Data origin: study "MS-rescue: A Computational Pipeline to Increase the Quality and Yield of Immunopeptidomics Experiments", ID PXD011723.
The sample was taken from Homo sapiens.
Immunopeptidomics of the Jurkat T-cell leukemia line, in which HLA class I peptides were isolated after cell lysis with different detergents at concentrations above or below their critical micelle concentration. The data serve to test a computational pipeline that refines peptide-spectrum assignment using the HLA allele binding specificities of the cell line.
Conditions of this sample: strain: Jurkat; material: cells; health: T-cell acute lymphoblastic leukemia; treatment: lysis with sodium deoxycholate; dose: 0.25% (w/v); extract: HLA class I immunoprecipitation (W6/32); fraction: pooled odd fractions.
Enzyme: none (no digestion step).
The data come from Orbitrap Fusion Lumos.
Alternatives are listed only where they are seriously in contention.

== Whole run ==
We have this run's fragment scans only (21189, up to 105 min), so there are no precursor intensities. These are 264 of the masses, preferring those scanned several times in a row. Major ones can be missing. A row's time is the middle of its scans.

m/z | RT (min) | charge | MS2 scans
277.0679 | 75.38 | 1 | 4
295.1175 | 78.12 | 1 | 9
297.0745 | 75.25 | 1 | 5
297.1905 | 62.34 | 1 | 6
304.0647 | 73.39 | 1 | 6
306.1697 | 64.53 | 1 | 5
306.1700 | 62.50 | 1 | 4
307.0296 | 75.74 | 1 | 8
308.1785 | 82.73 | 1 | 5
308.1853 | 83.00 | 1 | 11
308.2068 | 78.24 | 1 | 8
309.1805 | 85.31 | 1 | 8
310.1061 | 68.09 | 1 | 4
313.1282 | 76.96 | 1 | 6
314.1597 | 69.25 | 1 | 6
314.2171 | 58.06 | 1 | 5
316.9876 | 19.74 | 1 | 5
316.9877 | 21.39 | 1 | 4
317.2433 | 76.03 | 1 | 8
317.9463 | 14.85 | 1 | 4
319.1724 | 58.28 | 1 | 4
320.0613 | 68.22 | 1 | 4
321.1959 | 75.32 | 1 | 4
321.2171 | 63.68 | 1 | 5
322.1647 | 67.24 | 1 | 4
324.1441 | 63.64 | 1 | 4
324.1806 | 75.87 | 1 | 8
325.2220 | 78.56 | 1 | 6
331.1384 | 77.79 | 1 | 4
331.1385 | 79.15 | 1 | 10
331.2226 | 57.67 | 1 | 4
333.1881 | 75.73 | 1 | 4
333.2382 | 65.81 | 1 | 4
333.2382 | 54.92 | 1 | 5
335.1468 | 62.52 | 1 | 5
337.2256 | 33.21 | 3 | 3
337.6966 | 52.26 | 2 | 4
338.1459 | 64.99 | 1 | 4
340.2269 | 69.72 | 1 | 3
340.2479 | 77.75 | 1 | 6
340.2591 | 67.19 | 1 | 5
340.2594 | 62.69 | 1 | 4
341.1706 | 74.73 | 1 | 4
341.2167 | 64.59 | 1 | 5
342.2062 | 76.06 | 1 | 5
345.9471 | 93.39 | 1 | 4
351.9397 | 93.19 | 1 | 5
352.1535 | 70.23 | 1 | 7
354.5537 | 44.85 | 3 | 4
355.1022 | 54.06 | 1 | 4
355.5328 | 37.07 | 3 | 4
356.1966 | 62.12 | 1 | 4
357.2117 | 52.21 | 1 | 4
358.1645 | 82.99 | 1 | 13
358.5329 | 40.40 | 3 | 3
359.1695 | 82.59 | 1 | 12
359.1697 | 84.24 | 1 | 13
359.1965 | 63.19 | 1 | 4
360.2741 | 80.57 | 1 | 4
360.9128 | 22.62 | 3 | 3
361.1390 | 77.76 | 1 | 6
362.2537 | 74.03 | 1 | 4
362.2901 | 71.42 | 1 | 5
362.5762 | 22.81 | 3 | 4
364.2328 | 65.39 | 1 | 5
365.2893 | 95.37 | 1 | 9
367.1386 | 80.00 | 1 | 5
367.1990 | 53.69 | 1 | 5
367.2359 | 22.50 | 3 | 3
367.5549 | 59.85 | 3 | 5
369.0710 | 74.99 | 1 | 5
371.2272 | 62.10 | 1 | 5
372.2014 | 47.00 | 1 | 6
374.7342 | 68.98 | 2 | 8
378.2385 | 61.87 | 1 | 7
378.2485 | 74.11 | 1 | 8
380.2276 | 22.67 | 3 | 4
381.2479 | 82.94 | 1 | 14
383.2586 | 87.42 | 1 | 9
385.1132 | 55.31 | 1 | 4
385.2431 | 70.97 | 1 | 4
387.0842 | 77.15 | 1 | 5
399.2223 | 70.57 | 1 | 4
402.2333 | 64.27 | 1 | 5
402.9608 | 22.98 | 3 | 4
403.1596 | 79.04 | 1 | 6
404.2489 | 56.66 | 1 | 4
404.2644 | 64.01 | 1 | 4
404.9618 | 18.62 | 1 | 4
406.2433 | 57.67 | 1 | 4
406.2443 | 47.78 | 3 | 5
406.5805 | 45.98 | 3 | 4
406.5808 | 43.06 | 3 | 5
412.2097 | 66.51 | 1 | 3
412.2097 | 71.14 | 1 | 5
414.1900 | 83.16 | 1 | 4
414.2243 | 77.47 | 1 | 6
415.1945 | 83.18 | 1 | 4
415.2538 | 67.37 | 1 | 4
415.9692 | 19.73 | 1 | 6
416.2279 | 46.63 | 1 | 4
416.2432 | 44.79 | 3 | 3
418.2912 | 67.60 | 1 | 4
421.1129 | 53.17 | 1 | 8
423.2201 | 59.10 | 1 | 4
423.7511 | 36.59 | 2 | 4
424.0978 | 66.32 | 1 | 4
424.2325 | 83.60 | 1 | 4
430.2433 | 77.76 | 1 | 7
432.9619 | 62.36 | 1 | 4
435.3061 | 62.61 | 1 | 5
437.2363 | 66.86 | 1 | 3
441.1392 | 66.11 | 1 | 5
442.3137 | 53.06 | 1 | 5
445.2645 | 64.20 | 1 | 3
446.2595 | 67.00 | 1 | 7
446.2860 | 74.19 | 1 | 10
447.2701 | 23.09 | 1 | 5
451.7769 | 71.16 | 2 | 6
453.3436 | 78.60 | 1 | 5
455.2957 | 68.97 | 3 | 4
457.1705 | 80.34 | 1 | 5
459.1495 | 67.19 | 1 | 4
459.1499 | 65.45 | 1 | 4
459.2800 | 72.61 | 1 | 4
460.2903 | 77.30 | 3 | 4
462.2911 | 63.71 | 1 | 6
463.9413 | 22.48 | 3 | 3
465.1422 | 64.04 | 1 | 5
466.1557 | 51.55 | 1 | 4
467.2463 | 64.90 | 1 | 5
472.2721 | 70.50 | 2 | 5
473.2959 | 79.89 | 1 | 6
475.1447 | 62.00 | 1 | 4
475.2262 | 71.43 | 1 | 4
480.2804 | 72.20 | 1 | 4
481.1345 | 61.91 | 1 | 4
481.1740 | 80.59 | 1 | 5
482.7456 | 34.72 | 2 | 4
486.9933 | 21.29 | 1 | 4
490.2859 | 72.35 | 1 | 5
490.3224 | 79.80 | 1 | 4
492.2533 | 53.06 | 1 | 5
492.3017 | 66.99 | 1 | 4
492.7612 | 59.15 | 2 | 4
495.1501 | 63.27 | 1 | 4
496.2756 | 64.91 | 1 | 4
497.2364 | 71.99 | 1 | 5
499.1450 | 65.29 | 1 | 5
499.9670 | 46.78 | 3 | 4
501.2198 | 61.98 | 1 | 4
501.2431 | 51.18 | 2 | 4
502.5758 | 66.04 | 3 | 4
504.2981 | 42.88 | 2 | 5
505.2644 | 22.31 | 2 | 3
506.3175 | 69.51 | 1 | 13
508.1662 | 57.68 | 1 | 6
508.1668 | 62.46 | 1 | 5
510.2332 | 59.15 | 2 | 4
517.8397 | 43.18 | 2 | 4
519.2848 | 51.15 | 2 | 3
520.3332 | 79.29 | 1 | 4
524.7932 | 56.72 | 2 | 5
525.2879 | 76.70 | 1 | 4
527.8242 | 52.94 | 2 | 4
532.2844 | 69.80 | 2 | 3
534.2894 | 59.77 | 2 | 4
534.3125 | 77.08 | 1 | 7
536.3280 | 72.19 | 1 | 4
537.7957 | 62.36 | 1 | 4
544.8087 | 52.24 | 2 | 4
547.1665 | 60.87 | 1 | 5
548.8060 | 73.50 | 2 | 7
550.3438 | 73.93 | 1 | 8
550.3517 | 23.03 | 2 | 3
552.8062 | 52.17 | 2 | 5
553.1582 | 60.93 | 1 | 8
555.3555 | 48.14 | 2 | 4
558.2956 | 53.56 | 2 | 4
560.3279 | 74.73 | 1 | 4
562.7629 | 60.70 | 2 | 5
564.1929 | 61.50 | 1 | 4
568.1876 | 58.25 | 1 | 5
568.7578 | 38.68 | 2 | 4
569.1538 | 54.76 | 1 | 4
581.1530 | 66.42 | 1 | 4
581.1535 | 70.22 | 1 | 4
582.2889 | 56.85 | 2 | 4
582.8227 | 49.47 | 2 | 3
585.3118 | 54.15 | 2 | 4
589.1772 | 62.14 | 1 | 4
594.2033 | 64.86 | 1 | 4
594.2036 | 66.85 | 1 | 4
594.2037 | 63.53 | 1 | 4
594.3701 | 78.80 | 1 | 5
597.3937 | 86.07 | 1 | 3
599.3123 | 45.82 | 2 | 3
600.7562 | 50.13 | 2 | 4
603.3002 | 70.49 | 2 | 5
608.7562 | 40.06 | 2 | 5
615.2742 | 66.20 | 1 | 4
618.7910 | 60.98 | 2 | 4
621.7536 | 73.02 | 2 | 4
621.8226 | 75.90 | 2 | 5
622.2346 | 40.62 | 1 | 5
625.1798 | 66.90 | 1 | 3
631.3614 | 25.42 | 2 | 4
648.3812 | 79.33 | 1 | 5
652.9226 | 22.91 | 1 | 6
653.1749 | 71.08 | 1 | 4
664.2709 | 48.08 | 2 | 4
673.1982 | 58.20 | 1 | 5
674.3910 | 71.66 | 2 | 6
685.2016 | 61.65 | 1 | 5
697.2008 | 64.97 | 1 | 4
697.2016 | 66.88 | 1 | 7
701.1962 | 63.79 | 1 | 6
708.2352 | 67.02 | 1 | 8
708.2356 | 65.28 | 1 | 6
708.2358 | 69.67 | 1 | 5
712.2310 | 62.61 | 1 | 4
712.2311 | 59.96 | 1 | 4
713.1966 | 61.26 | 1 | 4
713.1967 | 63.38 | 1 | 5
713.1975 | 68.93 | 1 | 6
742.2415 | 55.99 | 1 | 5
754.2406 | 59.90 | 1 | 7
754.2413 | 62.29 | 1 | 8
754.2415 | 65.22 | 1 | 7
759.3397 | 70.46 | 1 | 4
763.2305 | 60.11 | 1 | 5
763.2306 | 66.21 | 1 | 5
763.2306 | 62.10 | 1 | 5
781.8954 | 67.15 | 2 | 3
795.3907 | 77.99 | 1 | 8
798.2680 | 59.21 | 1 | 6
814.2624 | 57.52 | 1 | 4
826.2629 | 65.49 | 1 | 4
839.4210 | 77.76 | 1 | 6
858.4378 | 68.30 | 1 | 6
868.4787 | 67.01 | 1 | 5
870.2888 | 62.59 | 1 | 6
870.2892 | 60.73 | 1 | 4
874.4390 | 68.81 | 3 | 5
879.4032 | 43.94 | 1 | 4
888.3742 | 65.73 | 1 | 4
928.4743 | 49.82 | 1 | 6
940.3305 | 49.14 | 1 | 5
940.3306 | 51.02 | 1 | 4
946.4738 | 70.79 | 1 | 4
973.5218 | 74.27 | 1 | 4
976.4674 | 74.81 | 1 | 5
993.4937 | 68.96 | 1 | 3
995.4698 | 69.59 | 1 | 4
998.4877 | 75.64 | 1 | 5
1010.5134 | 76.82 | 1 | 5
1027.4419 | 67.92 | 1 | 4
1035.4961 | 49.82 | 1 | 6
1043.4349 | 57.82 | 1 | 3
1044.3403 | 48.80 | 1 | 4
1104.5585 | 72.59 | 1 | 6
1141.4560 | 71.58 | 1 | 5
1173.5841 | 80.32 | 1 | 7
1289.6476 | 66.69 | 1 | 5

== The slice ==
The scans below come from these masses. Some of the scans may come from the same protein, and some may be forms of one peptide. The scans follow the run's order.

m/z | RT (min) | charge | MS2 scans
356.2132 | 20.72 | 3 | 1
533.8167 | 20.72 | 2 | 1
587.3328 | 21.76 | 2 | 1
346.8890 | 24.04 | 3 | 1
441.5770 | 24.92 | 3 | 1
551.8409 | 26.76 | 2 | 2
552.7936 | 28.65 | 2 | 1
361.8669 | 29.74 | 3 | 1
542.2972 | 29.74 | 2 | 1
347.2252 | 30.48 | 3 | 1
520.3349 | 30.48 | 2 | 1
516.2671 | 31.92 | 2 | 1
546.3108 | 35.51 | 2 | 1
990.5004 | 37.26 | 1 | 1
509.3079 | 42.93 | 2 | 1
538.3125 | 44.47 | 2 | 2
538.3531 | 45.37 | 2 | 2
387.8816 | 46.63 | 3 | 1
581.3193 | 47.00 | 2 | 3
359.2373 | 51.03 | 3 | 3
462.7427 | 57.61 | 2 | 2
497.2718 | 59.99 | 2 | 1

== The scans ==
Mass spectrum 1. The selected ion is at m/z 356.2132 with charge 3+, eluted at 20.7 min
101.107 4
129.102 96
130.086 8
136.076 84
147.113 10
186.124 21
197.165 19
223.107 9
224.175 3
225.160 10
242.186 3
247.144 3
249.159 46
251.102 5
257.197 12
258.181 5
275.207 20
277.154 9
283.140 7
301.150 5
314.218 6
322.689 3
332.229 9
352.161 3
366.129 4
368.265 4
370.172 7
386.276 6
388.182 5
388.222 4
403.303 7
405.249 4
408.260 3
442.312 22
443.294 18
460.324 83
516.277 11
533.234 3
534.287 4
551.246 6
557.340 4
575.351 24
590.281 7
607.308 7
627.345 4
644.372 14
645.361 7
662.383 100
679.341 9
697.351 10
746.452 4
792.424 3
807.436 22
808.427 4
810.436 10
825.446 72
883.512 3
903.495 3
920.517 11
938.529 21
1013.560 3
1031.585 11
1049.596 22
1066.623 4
Top hit: KLYSDGKKK - very high, 99%
Source protein: Disintegrin and metalloproteinase domain-containing protein 10 (ADAM10, O14672)
Fragment assignments:
101.107: a1
129.102: y1-H2O
130.086: y1-NH3
136.076: immonium Y
147.113: y1
186.124: GK internal
223.107: YS-CO internal
224.175: b2-H2O
225.160: b2-NH3
242.186: b2
249.159: LY-CO internal
251.102: YS internal
257.197: y2-H2O
258.181: y2-NH3
275.207: y2
277.154: LY internal
301.150: DGK internal
314.218: GKK internal
322.689: y6-H2O^2
366.129: YSD internal
386.276: y3-NH3
388.182: SDGK internal
388.222: b3-NH3
403.303: y3
405.249: b3
442.312: y4-H2O
443.294: y4-NH3
460.324: y4
557.340: y5-H2O
575.351: y5
590.281: b5-NH3
607.308: b5
644.372: y6-H2O
645.361: y6-NH3
662.383: y6
792.424: b7
807.436: y7-H2O
808.427: y7-NH3
825.446: y7
903.495: b8-NH3
920.517: b8
938.529: y8
1066.623: precursor

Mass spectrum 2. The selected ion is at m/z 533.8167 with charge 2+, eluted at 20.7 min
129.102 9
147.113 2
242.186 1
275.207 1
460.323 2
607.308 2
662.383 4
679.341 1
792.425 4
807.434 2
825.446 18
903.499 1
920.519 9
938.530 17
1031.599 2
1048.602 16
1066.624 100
The same neutral mass as scan 1, at another charge and at about the same time. Recurring here: that scan's b7, b8, y1, y2, y4, y6, y7 and y8.
Top hit: KLYSDGKKK - very high, 99%
Source protein: Disintegrin and metalloproteinase domain-containing protein 10 (ADAM10, O14672)
Fragment assignments:
129.102: y1-H2O
147.113: y1
242.186: b2
275.207: y2
460.323: y4
607.308: b5
662.383: y6
792.425: b7
807.434: y7-H2O
825.446: y7
903.499: b8-NH3
920.519: b8
938.530: y8
1066.624: precursor

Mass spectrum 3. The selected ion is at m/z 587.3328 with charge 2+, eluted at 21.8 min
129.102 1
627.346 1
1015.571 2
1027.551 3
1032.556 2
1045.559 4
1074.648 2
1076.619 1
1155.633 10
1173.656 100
Top hit: LIREDKSNAK - low, 60%
Source protein: E3 ubiquitin-protein ligase UHRF1 (UHRF1, Q96T88), if the peptide is right
Fragment assignments:
129.102: y1-H2O
627.346: b5
1027.551: b9
1173.656: precursor

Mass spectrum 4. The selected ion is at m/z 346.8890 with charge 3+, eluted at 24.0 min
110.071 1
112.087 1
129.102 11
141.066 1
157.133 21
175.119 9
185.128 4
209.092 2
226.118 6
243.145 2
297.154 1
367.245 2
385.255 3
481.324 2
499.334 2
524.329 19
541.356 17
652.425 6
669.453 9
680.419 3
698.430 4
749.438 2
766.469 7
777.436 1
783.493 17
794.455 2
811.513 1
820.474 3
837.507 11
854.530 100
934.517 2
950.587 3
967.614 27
Top hit: ALANKPLRR - very high, 99%
Source protein: Lysine-specific demethylase 2B (KDM2B, Q8NHM5)
Fragment assignments:
112.087: immonium R-NH3
157.133: a2
175.119: y1
185.128: b2
243.145: NK internal
367.245: PLR internal
524.329: y4-NH3
541.356: y4
652.425: y5-NH3
669.453: y5
766.469: y6-NH3
783.493: y6
837.507: y7-NH3
854.530: y7
950.587: y8-NH3
967.614: y8

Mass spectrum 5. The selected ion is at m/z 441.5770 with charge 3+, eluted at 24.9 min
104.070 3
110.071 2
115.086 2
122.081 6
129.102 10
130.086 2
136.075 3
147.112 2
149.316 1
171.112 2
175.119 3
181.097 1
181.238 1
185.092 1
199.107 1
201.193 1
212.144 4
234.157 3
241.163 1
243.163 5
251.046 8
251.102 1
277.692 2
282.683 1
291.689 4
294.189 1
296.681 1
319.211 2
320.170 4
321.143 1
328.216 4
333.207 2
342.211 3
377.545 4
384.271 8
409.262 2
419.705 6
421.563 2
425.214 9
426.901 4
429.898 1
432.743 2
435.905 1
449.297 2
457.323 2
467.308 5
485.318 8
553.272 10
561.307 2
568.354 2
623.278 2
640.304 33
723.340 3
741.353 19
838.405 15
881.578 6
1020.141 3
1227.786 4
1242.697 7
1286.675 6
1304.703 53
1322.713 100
Top hit: RVKTPTSQSYR - very high, 99%
Source protein: Zinc finger protein 281 (ZNF281, Q9Y2X9)
Fragment assignments:
136.075: immonium Y
175.119: y1
234.157: b4-H2O^2
243.163: b4^2
282.683: b5-H2O^2
291.689: b5^2
320.170: y2-H2O
333.207: b6-H2O^2
342.211: b6^2
384.271: b3
419.705: y7^2
425.214: y3
435.905: precursor-NH3^3
457.323: a4
467.308: b4-H2O
485.318: b4
553.272: y4
623.278: y5-NH3
640.304: y5
723.340: y6-H2O
741.353: y6
838.405: y7
1322.713: precursor

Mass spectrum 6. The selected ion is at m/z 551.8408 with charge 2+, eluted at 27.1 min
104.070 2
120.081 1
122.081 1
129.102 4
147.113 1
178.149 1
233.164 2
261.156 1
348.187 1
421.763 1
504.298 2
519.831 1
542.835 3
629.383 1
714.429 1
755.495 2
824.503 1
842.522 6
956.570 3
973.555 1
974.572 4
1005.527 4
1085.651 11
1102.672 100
Top hit: FLKRPISNK - very high, 99%
Source protein: Box C/D snoRNA protein 1 (ZNHIT6, Q9NWK9)
Fragment assignments:
120.081: immonium F
129.102: y1-H2O
147.113: y1
233.164: a2
261.156: b2
348.187: y3
421.763: b7^2
542.835: precursor-H2O^2
714.429: y6
755.495: b6
824.503: b7-H2O
842.522: b7
956.570: b8
1102.672: precursor

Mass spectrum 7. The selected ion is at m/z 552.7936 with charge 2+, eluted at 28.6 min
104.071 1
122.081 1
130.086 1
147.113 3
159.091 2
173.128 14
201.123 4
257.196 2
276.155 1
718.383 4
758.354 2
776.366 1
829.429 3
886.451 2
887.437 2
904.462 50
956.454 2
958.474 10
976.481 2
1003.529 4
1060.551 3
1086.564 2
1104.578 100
Top hit: TVWNRTAEK - very high, 99%
Source protein: Cytokine-like nuclear factor N-PAC (GLYR1, Q49A26)
Fragment assignments:
130.086: y1-NH3
147.113: y1
159.091: immonium W
173.128: a2
201.123: b2
276.155: y2
718.383: y6
829.429: b7
886.451: y7-H2O
887.437: y7-NH3
904.462: y7
958.474: b8
1003.529: y8
1104.578: precursor

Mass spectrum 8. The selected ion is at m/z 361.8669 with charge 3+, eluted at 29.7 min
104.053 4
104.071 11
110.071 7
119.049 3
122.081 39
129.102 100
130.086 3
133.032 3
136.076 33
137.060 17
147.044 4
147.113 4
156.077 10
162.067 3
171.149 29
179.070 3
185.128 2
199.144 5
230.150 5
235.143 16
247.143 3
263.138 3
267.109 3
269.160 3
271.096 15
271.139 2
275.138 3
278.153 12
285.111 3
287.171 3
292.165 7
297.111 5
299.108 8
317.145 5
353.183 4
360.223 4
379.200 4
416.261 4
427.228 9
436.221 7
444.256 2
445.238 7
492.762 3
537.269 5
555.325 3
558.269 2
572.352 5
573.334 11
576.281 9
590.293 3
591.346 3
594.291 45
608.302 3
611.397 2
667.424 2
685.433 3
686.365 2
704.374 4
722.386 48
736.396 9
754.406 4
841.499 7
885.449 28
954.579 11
Top hit: VVYKGTGTKM - very high, 99%
Source protein: Serine/threonine-protein kinase SBK1 (SBK1, Q52WX2)
Fragment assignments:
104.053: immonium M
136.076: immonium Y
171.149: a2
199.144: b2
269.160: KGT-H2O internal
278.153: y2
287.171: KGT internal
317.145: GTGT internal
353.183: y7-NH3^2
379.200: y3
436.221: y4
492.762: y9^2
537.269: y5
576.281: y6-H2O
594.291: y6
704.374: y7-H2O
722.386: y7
885.449: y8

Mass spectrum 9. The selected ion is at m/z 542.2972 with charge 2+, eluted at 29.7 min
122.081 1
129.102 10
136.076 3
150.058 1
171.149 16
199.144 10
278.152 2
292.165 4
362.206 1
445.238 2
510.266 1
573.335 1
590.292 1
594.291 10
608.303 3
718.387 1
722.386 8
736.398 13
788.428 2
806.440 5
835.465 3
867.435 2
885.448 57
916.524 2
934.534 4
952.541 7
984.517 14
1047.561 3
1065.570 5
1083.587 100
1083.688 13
Same neutral mass as scan 8, at another charge and at about the same time. Shared peaks include scan 8's b2, y2, y6, y7 and y8.
Top hit: VVYKGTGTKM - very high, 99%
Source protein: Serine/threonine-protein kinase SBK1 (SBK1, Q52WX2)
Fragment assignments:
136.076: immonium Y
150.058: y1
171.149: a2
199.144: b2
278.152: y2
292.165: YK internal
362.206: b3
594.291: y6
722.386: y7
788.428: b8-H2O
806.440: b8
867.435: y8-H2O
885.448: y8
916.524: b9-H2O
934.534: b9
984.517: y9
1083.587: precursor

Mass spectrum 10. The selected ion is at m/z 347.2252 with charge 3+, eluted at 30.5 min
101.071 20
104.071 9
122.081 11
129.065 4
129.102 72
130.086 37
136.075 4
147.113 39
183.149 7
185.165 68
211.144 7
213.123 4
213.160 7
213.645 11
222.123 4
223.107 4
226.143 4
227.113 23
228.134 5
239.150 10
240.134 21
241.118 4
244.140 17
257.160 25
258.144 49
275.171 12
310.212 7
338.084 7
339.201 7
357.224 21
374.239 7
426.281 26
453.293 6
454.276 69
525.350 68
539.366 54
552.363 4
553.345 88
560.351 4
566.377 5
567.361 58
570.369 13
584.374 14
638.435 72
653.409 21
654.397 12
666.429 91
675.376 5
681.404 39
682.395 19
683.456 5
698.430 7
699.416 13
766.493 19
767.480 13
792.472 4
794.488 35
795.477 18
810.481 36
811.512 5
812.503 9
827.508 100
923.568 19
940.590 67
Top hit: VISRPIVQK - very high, 99%
Source protein: Uncharacterized protein KIAA1958 (KIAA1958, Q8N8K9)
Fragment assignments:
101.071: immonium Q
129.102: y1-H2O
130.086: y1-NH3
147.113: y1
183.149: PI-CO internal
185.165: a2
211.144: PI internal
213.160: b2
228.134: VQ internal
244.140: SR internal
257.160: y2-H2O
258.144: y2-NH3
275.171: y2
310.212: PIV internal
357.224: ISR internal
374.239: y3
454.276: ISRP internal
525.350: a5
553.345: b5
584.374: y5
638.435: a6
666.429: b6
810.481: y7-NH3
827.508: y7
923.568: y8-NH3
940.590: y8

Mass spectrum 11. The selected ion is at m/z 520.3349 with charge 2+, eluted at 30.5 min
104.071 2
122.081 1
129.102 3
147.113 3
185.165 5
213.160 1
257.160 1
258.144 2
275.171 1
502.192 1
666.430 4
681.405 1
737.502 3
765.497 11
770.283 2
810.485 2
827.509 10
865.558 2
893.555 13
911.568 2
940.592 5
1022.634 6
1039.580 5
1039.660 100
The same neutral mass as scan 10, in a different charge state and at about the same time. The peaks in common include scan 10's b2, b6, y1, y2, y7 and y8.
Top hit: VISRPIVQK - very high, 99%
Source protein: Uncharacterized protein KIAA1958 (KIAA1958, Q8N8K9)
Fragment assignments:
129.102: y1-H2O
147.113: y1
185.165: a2
213.160: b2
257.160: y2-H2O
258.144: y2-NH3
275.171: y2
666.430: b6
737.502: a7
765.497: b7
810.485: y7-NH3
827.509: y7
865.558: a8
893.555: b8
940.592: y8
1039.660: precursor

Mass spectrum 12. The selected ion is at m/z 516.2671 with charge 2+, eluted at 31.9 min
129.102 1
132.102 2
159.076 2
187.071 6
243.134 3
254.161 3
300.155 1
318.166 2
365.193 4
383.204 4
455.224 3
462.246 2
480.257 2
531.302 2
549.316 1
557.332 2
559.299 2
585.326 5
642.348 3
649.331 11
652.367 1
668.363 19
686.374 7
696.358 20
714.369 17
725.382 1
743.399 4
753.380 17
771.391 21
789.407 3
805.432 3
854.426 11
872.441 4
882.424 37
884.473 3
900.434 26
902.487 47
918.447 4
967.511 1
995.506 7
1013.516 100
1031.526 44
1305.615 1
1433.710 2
Top hit: EPRPPHGEL - very high, 99%
Source protein: Thymidylate synthase (TYMS, P04818)
Fragment assignments:
132.102: y1
159.076: GE-CO internal
187.071: GE internal
243.134: y2-H2O
254.161: PR internal
300.155: y3-H2O
318.166: y3
365.193: b3-H2O
383.204: b3
455.224: y4
462.246: b4-H2O
480.257: b4
559.299: b5-H2O
585.326: PRPPH internal
642.348: PRPPHG internal
649.331: y6
686.374: a6
696.358: b6-H2O
714.369: b6
743.399: a7
753.380: b7-H2O
771.391: b7
805.432: y7
872.441: a8
882.424: b8-H2O
884.473: y8-H2O
900.434: b8
902.487: y8
1031.526: precursor

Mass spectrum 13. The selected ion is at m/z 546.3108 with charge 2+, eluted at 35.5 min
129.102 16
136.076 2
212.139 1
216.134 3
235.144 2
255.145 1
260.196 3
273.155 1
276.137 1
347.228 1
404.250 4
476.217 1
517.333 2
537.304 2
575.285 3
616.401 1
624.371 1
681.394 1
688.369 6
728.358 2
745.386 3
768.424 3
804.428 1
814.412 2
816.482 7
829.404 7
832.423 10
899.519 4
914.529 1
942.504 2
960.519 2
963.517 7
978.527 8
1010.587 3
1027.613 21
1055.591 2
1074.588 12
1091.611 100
Top hit: KM[+15.9949]AEVIGSKL - very high, 99%
Source protein: Midasin (MDN1, Q9NU22)
Fragment assignments:
212.139: b2-CH4SO
255.145: GSK-H2O internal
260.196: y2
273.155: GSK internal
276.137: b2
347.228: y3
404.250: y4
476.217: b4
517.333: y5
537.304: precursor-H2O^2
575.285: b5
616.401: y6
624.371: b6-CH4SO
681.394: b7-CH4SO
688.369: b6
728.358: b7-NH3
745.386: b7
768.424: b8-CH4SO
804.428: a8
814.412: b8-H2O
816.482: y8
832.423: b8
899.519: y9-CH4SO
942.504: b9-H2O
960.519: b9
963.517: y9
1091.611: precursor

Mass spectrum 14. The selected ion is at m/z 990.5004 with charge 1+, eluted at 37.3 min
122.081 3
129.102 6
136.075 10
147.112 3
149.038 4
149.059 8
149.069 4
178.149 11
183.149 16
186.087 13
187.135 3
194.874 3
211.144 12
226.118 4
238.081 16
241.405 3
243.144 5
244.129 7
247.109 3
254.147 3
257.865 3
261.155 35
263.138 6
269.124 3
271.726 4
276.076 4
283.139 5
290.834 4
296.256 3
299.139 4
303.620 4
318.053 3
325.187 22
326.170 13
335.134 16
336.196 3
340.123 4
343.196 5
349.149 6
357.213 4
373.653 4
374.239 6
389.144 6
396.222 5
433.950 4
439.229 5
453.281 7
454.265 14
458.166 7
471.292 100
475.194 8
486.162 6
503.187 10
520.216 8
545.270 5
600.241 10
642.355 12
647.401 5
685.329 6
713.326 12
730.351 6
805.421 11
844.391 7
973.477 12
Top hit: GQYGNPLNK - very high, 99%
Source protein: Disintegrin and metalloproteinase domain-containing protein 10 (ADAM10, O14672)
Fragment assignments:
129.102: y1-H2O
136.075: immonium Y
147.112: y1
183.149: PL-CO internal
186.087: b2
211.144: PL internal
243.144: y2-H2O
261.155: y2
269.124: GNP internal
325.187: NPL internal
335.134: YGN internal
349.149: b3
374.239: y3
389.144: b4-NH3
439.229: NPLN internal
453.281: y4-H2O
454.265: y4-NH3
471.292: y4
503.187: b5-NH3
520.216: b5
600.241: b6-NH3
642.355: y6
713.326: b7-NH3
730.351: b7
805.421: y7
844.391: b8
973.477: precursor-NH3

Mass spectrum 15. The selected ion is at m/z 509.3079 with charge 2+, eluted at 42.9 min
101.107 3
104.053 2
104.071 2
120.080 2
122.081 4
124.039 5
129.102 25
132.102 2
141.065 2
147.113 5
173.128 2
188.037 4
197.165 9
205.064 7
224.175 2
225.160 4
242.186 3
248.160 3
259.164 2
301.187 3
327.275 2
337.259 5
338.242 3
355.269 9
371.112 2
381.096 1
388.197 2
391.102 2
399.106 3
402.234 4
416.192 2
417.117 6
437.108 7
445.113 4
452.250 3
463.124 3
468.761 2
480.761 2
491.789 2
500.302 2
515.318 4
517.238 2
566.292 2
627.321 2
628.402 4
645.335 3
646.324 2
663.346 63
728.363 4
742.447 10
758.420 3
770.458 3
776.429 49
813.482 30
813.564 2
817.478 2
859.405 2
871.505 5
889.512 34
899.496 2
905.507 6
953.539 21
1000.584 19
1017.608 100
Top hit: KLLPNGFTK - very high, 99%
Source protein: Box C/D snoRNA protein 1 (ZNHIT6, Q9NWK9)
Fragment assignments:
101.107: a1
120.080: immonium F
129.102: y1-H2O
147.113: y1
224.175: b2-H2O
225.160: b2-NH3
242.186: b2
248.160: y2
327.275: a3
337.259: b3-H2O
338.242: b3-NH3
355.269: b3
416.192: PNGF internal
452.250: y4
500.302: precursor-H2O^2
517.238: PNGFT internal
566.292: y5
645.335: y6-H2O
646.324: y6-NH3
663.346: y6
758.420: y7-H2O
770.458: b7
776.429: y7
871.505: b8
889.512: y8
1017.608: precursor
Probably co-isolated: GM[+15.9949]ANLLTGPK, 2+, precursor 509.27. Ions: b2 205.064, y3 301.187, y4 402.234, y5 515.318, y6 628.402, y7 742.447, y8 813.482

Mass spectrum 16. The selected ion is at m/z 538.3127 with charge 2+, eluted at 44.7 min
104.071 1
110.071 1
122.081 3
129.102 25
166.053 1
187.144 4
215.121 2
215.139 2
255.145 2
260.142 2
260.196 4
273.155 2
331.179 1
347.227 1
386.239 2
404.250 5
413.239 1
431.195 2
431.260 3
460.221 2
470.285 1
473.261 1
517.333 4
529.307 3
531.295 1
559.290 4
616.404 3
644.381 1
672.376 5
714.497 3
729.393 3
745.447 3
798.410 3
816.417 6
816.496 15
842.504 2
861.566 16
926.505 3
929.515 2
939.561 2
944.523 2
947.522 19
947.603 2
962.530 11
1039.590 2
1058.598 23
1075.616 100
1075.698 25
Compared with scan 13, the neutral mass is about 16.00 Da lighter. The peaks in common include scan 13's y2, y3, y4, y5 and y6. Moved by the same mass: that scan's b2 to 260.142, b4 to 460.221, b5 to 559.290, b6 to 672.376, b7 to 729.393.
Top hit: KMAEVIGSKL - very high, 99%
Source protein: Midasin (MDN1, Q9NU22)
Fragment assignments:
255.145: GSK-H2O internal
260.142: b2
260.196: y2
273.155: GSK internal
331.179: b3
347.227: y3
386.239: y4-H2O
404.250: y4
413.239: AEVI internal
431.195: MAEV internal
460.221: b4
517.333: y5
529.307: precursor-H2O^2
531.295: a5
559.290: b5
616.404: y6
644.381: a6
672.376: b6
729.393: b7
745.447: y7
798.410: b8-H2O
816.417: b8
926.505: b9-H2O
929.515: y9-H2O
944.523: b9
947.522: y9
1075.616: precursor

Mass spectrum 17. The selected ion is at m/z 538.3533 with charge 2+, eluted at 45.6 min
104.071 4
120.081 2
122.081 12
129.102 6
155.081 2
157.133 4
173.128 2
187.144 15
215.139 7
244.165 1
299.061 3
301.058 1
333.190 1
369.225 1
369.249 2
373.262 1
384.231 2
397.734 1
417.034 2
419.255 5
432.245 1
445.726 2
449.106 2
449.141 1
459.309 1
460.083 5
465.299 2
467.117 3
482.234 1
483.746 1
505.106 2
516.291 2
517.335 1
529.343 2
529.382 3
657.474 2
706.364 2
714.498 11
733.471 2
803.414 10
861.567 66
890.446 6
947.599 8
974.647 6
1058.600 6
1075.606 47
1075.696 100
Top hit: TIFGKIIRK - very high, 99%
Source protein: Adenosine 5'-monophosphoramidase HINT1 (HINT1, P49773)
Fragment assignments:
120.081: immonium F
129.102: y1-H2O
187.144: a2
215.139: b2
333.190: FGK internal
465.299: b8^2
529.343: precursor-H2O^2
529.382: y4
657.474: y5
714.498: y6
861.567: y7
974.647: y8
1075.696: precursor

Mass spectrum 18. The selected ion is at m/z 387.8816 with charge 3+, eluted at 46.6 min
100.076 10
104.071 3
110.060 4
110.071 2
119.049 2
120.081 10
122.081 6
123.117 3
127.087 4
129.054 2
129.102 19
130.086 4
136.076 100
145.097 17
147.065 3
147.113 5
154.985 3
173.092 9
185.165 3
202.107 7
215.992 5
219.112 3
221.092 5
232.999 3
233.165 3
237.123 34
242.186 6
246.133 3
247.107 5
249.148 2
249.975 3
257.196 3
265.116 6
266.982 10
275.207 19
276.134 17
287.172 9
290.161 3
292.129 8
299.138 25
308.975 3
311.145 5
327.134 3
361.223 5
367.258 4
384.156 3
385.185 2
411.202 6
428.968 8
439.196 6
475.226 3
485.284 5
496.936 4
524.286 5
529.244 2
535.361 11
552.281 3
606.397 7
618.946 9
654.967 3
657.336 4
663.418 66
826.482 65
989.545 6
Top hit: ATYYGAFIKK - very high, 99%
Source protein: Misshapen-like kinase 1 (MINK1, Q8N4C8) (or a close relative)
Fragment assignments:
120.081: immonium F
129.102: y1-H2O
130.086: y1-NH3
136.076: immonium Y
145.097: a2
147.113: y1
173.092: b2
219.112: AF internal
221.092: YG internal
237.123: TY-CO internal
242.186: IK internal
247.107: TY-H2O internal
257.196: y2-H2O
265.116: TY internal
275.207: y2
276.134: GAF internal
292.129: YGA internal
299.138: YY-CO internal
327.134: YY internal
384.156: YYG internal
439.196: YGAF internal
535.361: y4
606.397: y5
663.418: y6
826.482: y7
989.545: y8

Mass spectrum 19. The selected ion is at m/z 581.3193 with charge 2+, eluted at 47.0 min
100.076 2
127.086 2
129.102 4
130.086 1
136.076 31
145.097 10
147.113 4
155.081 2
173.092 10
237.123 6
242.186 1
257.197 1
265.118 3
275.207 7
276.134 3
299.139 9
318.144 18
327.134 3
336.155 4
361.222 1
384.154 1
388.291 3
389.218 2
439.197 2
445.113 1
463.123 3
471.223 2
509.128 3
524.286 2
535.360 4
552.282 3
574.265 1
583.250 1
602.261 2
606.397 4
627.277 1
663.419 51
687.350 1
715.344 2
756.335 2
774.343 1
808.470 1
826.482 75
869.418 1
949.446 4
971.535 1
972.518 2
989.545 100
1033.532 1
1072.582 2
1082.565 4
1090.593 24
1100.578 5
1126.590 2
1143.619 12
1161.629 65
The same neutral mass as scan 18, in a different charge state and at about the same time. Shared peaks include that scan's b2, y1, y2, y4, y5, y6, y7 and y8.
Top hit: ATYYGAFIKK - very high, 99%
Source protein: Misshapen-like kinase 1 (MINK1, Q8N4C8) (or a close relative)
Fragment assignments:
129.102: y1-H2O
130.086: y1-NH3
136.076: immonium Y
145.097: a2
147.113: y1
155.081: b2-H2O
173.092: b2
237.123: TY-CO internal
242.186: IK internal
257.197: y2-H2O
265.118: TY internal
275.207: y2
276.134: GAF internal
299.139: YY-CO internal
318.144: b3-H2O
327.134: YY internal
336.155: b3
384.154: YYG internal
388.291: y3
389.218: GAFI internal
439.197: YGAF internal
535.360: y4
606.397: y5
627.277: b6
663.419: y6
756.335: b7-H2O
774.343: b7
826.482: y7
869.418: b8-H2O
972.518: y8-NH3
989.545: y8
1072.582: y9-H2O
1090.593: y9
1161.629: precursor

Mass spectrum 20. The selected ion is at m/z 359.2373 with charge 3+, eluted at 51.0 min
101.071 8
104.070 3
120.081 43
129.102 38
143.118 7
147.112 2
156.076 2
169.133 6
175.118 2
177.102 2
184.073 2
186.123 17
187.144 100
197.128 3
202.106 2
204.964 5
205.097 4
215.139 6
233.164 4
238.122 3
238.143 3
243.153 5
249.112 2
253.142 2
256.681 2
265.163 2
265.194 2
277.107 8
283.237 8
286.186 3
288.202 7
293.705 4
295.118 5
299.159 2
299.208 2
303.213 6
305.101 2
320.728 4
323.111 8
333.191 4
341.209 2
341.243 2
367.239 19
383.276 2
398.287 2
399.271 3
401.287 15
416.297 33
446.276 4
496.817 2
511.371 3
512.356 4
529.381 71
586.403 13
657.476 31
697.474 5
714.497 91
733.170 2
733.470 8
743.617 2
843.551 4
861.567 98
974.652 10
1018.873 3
Same neutral mass as scan 17, at another charge, but 5 min later. Recurring here: that scan's b2, y4, y5, y6, y7 and y8.
Top hit: TIFGKIIRK - very high, 99%
Source protein: Adenosine 5'-monophosphoramidase HINT1 (HINT1, P49773)
Fragment assignments:
120.081: immonium F
129.102: y1-H2O
147.112: y1
177.102: FG-CO internal
186.123: GK internal
187.144: a2
197.128: b2-H2O
205.097: FG internal
215.139: b2
256.681: y4-NH3^2
265.163: b5-H2O^2
265.194: y4^2
286.186: y2-NH3
299.208: GKI internal
303.213: y2
320.728: y5-NH3^2
333.191: FGK internal
383.276: IIR internal
398.287: y3-H2O
399.271: y3-NH3
416.297: y3
446.276: IFGK internal
511.371: y4-H2O
512.356: y4-NH3
529.381: y4
657.476: y5
697.474: y6-NH3
714.497: y6
861.567: y7
974.652: y8

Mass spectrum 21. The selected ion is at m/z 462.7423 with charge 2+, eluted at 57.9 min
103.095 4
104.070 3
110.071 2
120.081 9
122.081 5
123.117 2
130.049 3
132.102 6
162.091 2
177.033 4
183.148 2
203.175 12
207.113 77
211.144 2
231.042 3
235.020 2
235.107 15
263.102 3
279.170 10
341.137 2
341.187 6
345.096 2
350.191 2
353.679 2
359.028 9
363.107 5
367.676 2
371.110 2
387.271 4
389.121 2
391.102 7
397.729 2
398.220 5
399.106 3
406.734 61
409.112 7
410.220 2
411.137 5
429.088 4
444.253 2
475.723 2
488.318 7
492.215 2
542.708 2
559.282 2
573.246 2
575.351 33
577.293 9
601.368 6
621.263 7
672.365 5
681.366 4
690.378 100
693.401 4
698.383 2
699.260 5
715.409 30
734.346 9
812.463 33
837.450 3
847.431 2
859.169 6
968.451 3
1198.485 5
Top hit: SFDSTVRL - very high, 98%
Source protein: F-box-like/WD repeat-containing protein TBL1Y (TBL1Y, Q9BQ87) (or a close relative)
Fragment assignments:
120.081: immonium F
132.102: y1
207.113: a2
235.107: b2
263.102: FD internal
279.170: y5-H2O^2
387.271: y3
410.220: y7-H2O^2
444.253: STVR internal
488.318: y4
575.351: y5
672.365: y6-H2O
690.378: y6
837.450: y7

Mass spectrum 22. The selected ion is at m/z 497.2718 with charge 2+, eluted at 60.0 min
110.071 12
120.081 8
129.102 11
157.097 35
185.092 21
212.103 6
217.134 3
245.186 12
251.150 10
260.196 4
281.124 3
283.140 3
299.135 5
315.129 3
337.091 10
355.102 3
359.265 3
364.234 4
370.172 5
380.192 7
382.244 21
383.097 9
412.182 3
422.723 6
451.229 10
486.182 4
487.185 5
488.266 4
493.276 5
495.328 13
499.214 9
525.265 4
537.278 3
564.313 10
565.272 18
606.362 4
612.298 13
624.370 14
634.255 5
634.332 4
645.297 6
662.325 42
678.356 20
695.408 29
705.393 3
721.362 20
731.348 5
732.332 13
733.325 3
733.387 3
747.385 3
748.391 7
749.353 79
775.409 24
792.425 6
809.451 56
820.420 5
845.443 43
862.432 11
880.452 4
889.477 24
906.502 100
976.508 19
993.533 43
Top hit: SPNAEIHIL - very high, 99%
Source protein: Kinesin-like protein KIF22 (KIF22, Q14807)
Fragment assignments:
110.071: immonium H
157.097: a2
185.092: b2
212.103: PN internal
245.186: y2
251.150: IH internal
281.124: b3-H2O
283.140: PNA internal
299.135: b3
315.129: NAE internal
364.234: y3-H2O
370.172: b4
380.192: EIH internal
382.244: y3
412.182: PNAE internal
422.723: b8-H2O^2
451.229: AEIH internal
488.266: precursor-H2O^2
493.276: EIHI internal
495.328: y4
499.214: b5
525.265: PNAEI internal
606.362: y5-H2O
612.298: b6
624.370: y5
662.325: PNAEIH internal
695.408: y6
721.362: a7
731.348: b7-H2O
732.332: b7-NH3
749.353: b7
792.425: y7-NH3
809.451: y7
862.432: b8
889.477: y8-NH3
906.502: y8
993.533: precursor

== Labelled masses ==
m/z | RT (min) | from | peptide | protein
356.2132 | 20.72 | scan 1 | KLYSDGKKK | ADAM10
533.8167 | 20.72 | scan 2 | KLYSDGKKK | ADAM10
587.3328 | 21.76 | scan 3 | LIREDKSNAK (uncertain) | UHRF1, if the peptide is right
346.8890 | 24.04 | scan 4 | ALANKPLRR | KDM2B
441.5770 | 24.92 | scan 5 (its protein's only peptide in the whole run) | RVKTPTSQSYR | ZNF281 (rests on one peptide)
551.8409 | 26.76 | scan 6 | FLKRPISNK | ZNHIT6
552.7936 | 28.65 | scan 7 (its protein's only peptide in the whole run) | TVWNRTAEK | GLYR1 (rests on one peptide)
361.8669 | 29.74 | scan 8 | VVYKGTGTKM | SBK1
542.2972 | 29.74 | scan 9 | VVYKGTGTKM | SBK1
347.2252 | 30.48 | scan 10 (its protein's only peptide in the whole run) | VISRPIVQK | KIAA1958 (rests on one peptide)
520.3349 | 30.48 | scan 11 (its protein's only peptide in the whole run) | VISRPIVQK | KIAA1958 (rests on one peptide)
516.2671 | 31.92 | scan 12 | EPRPPHGEL | TYMS
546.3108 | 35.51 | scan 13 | KM[+15.9949]AEVIGSKL | MDN1
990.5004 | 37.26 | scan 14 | GQYGNPLNK | ADAM10
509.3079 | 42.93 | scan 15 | KLLPNGFTK | ZNHIT6
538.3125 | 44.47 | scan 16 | KMAEVIGSKL | MDN1
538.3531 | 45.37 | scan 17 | TIFGKIIRK | HINT1
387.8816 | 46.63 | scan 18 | ATYYGAFIKK | MINK1 (or a close relative)
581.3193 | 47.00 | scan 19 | ATYYGAFIKK | MINK1 (or a close relative)
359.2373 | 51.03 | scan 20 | TIFGKIIRK | HINT1
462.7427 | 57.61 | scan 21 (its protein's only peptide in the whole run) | SFDSTVRL | TBL1Y (or a close relative) (rests on one peptide)
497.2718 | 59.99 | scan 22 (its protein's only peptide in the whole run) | SPNAEIHIL | KIF22 (rests on one peptide)

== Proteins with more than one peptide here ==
- Scans 1, 2 and 14: 2 peptides of Disintegrin and metalloproteinase domain-containing protein 10 (ADAM10, O14672). These scans cover residues 19-27 and 348-356 of its 748 residues.
- Scans 6 and 15: 2 peptides of Box C/D snoRNA protein 1 (ZNHIT6, Q9NWK9). These scans cover residues 296-304 and 321-329 of its 470 residues.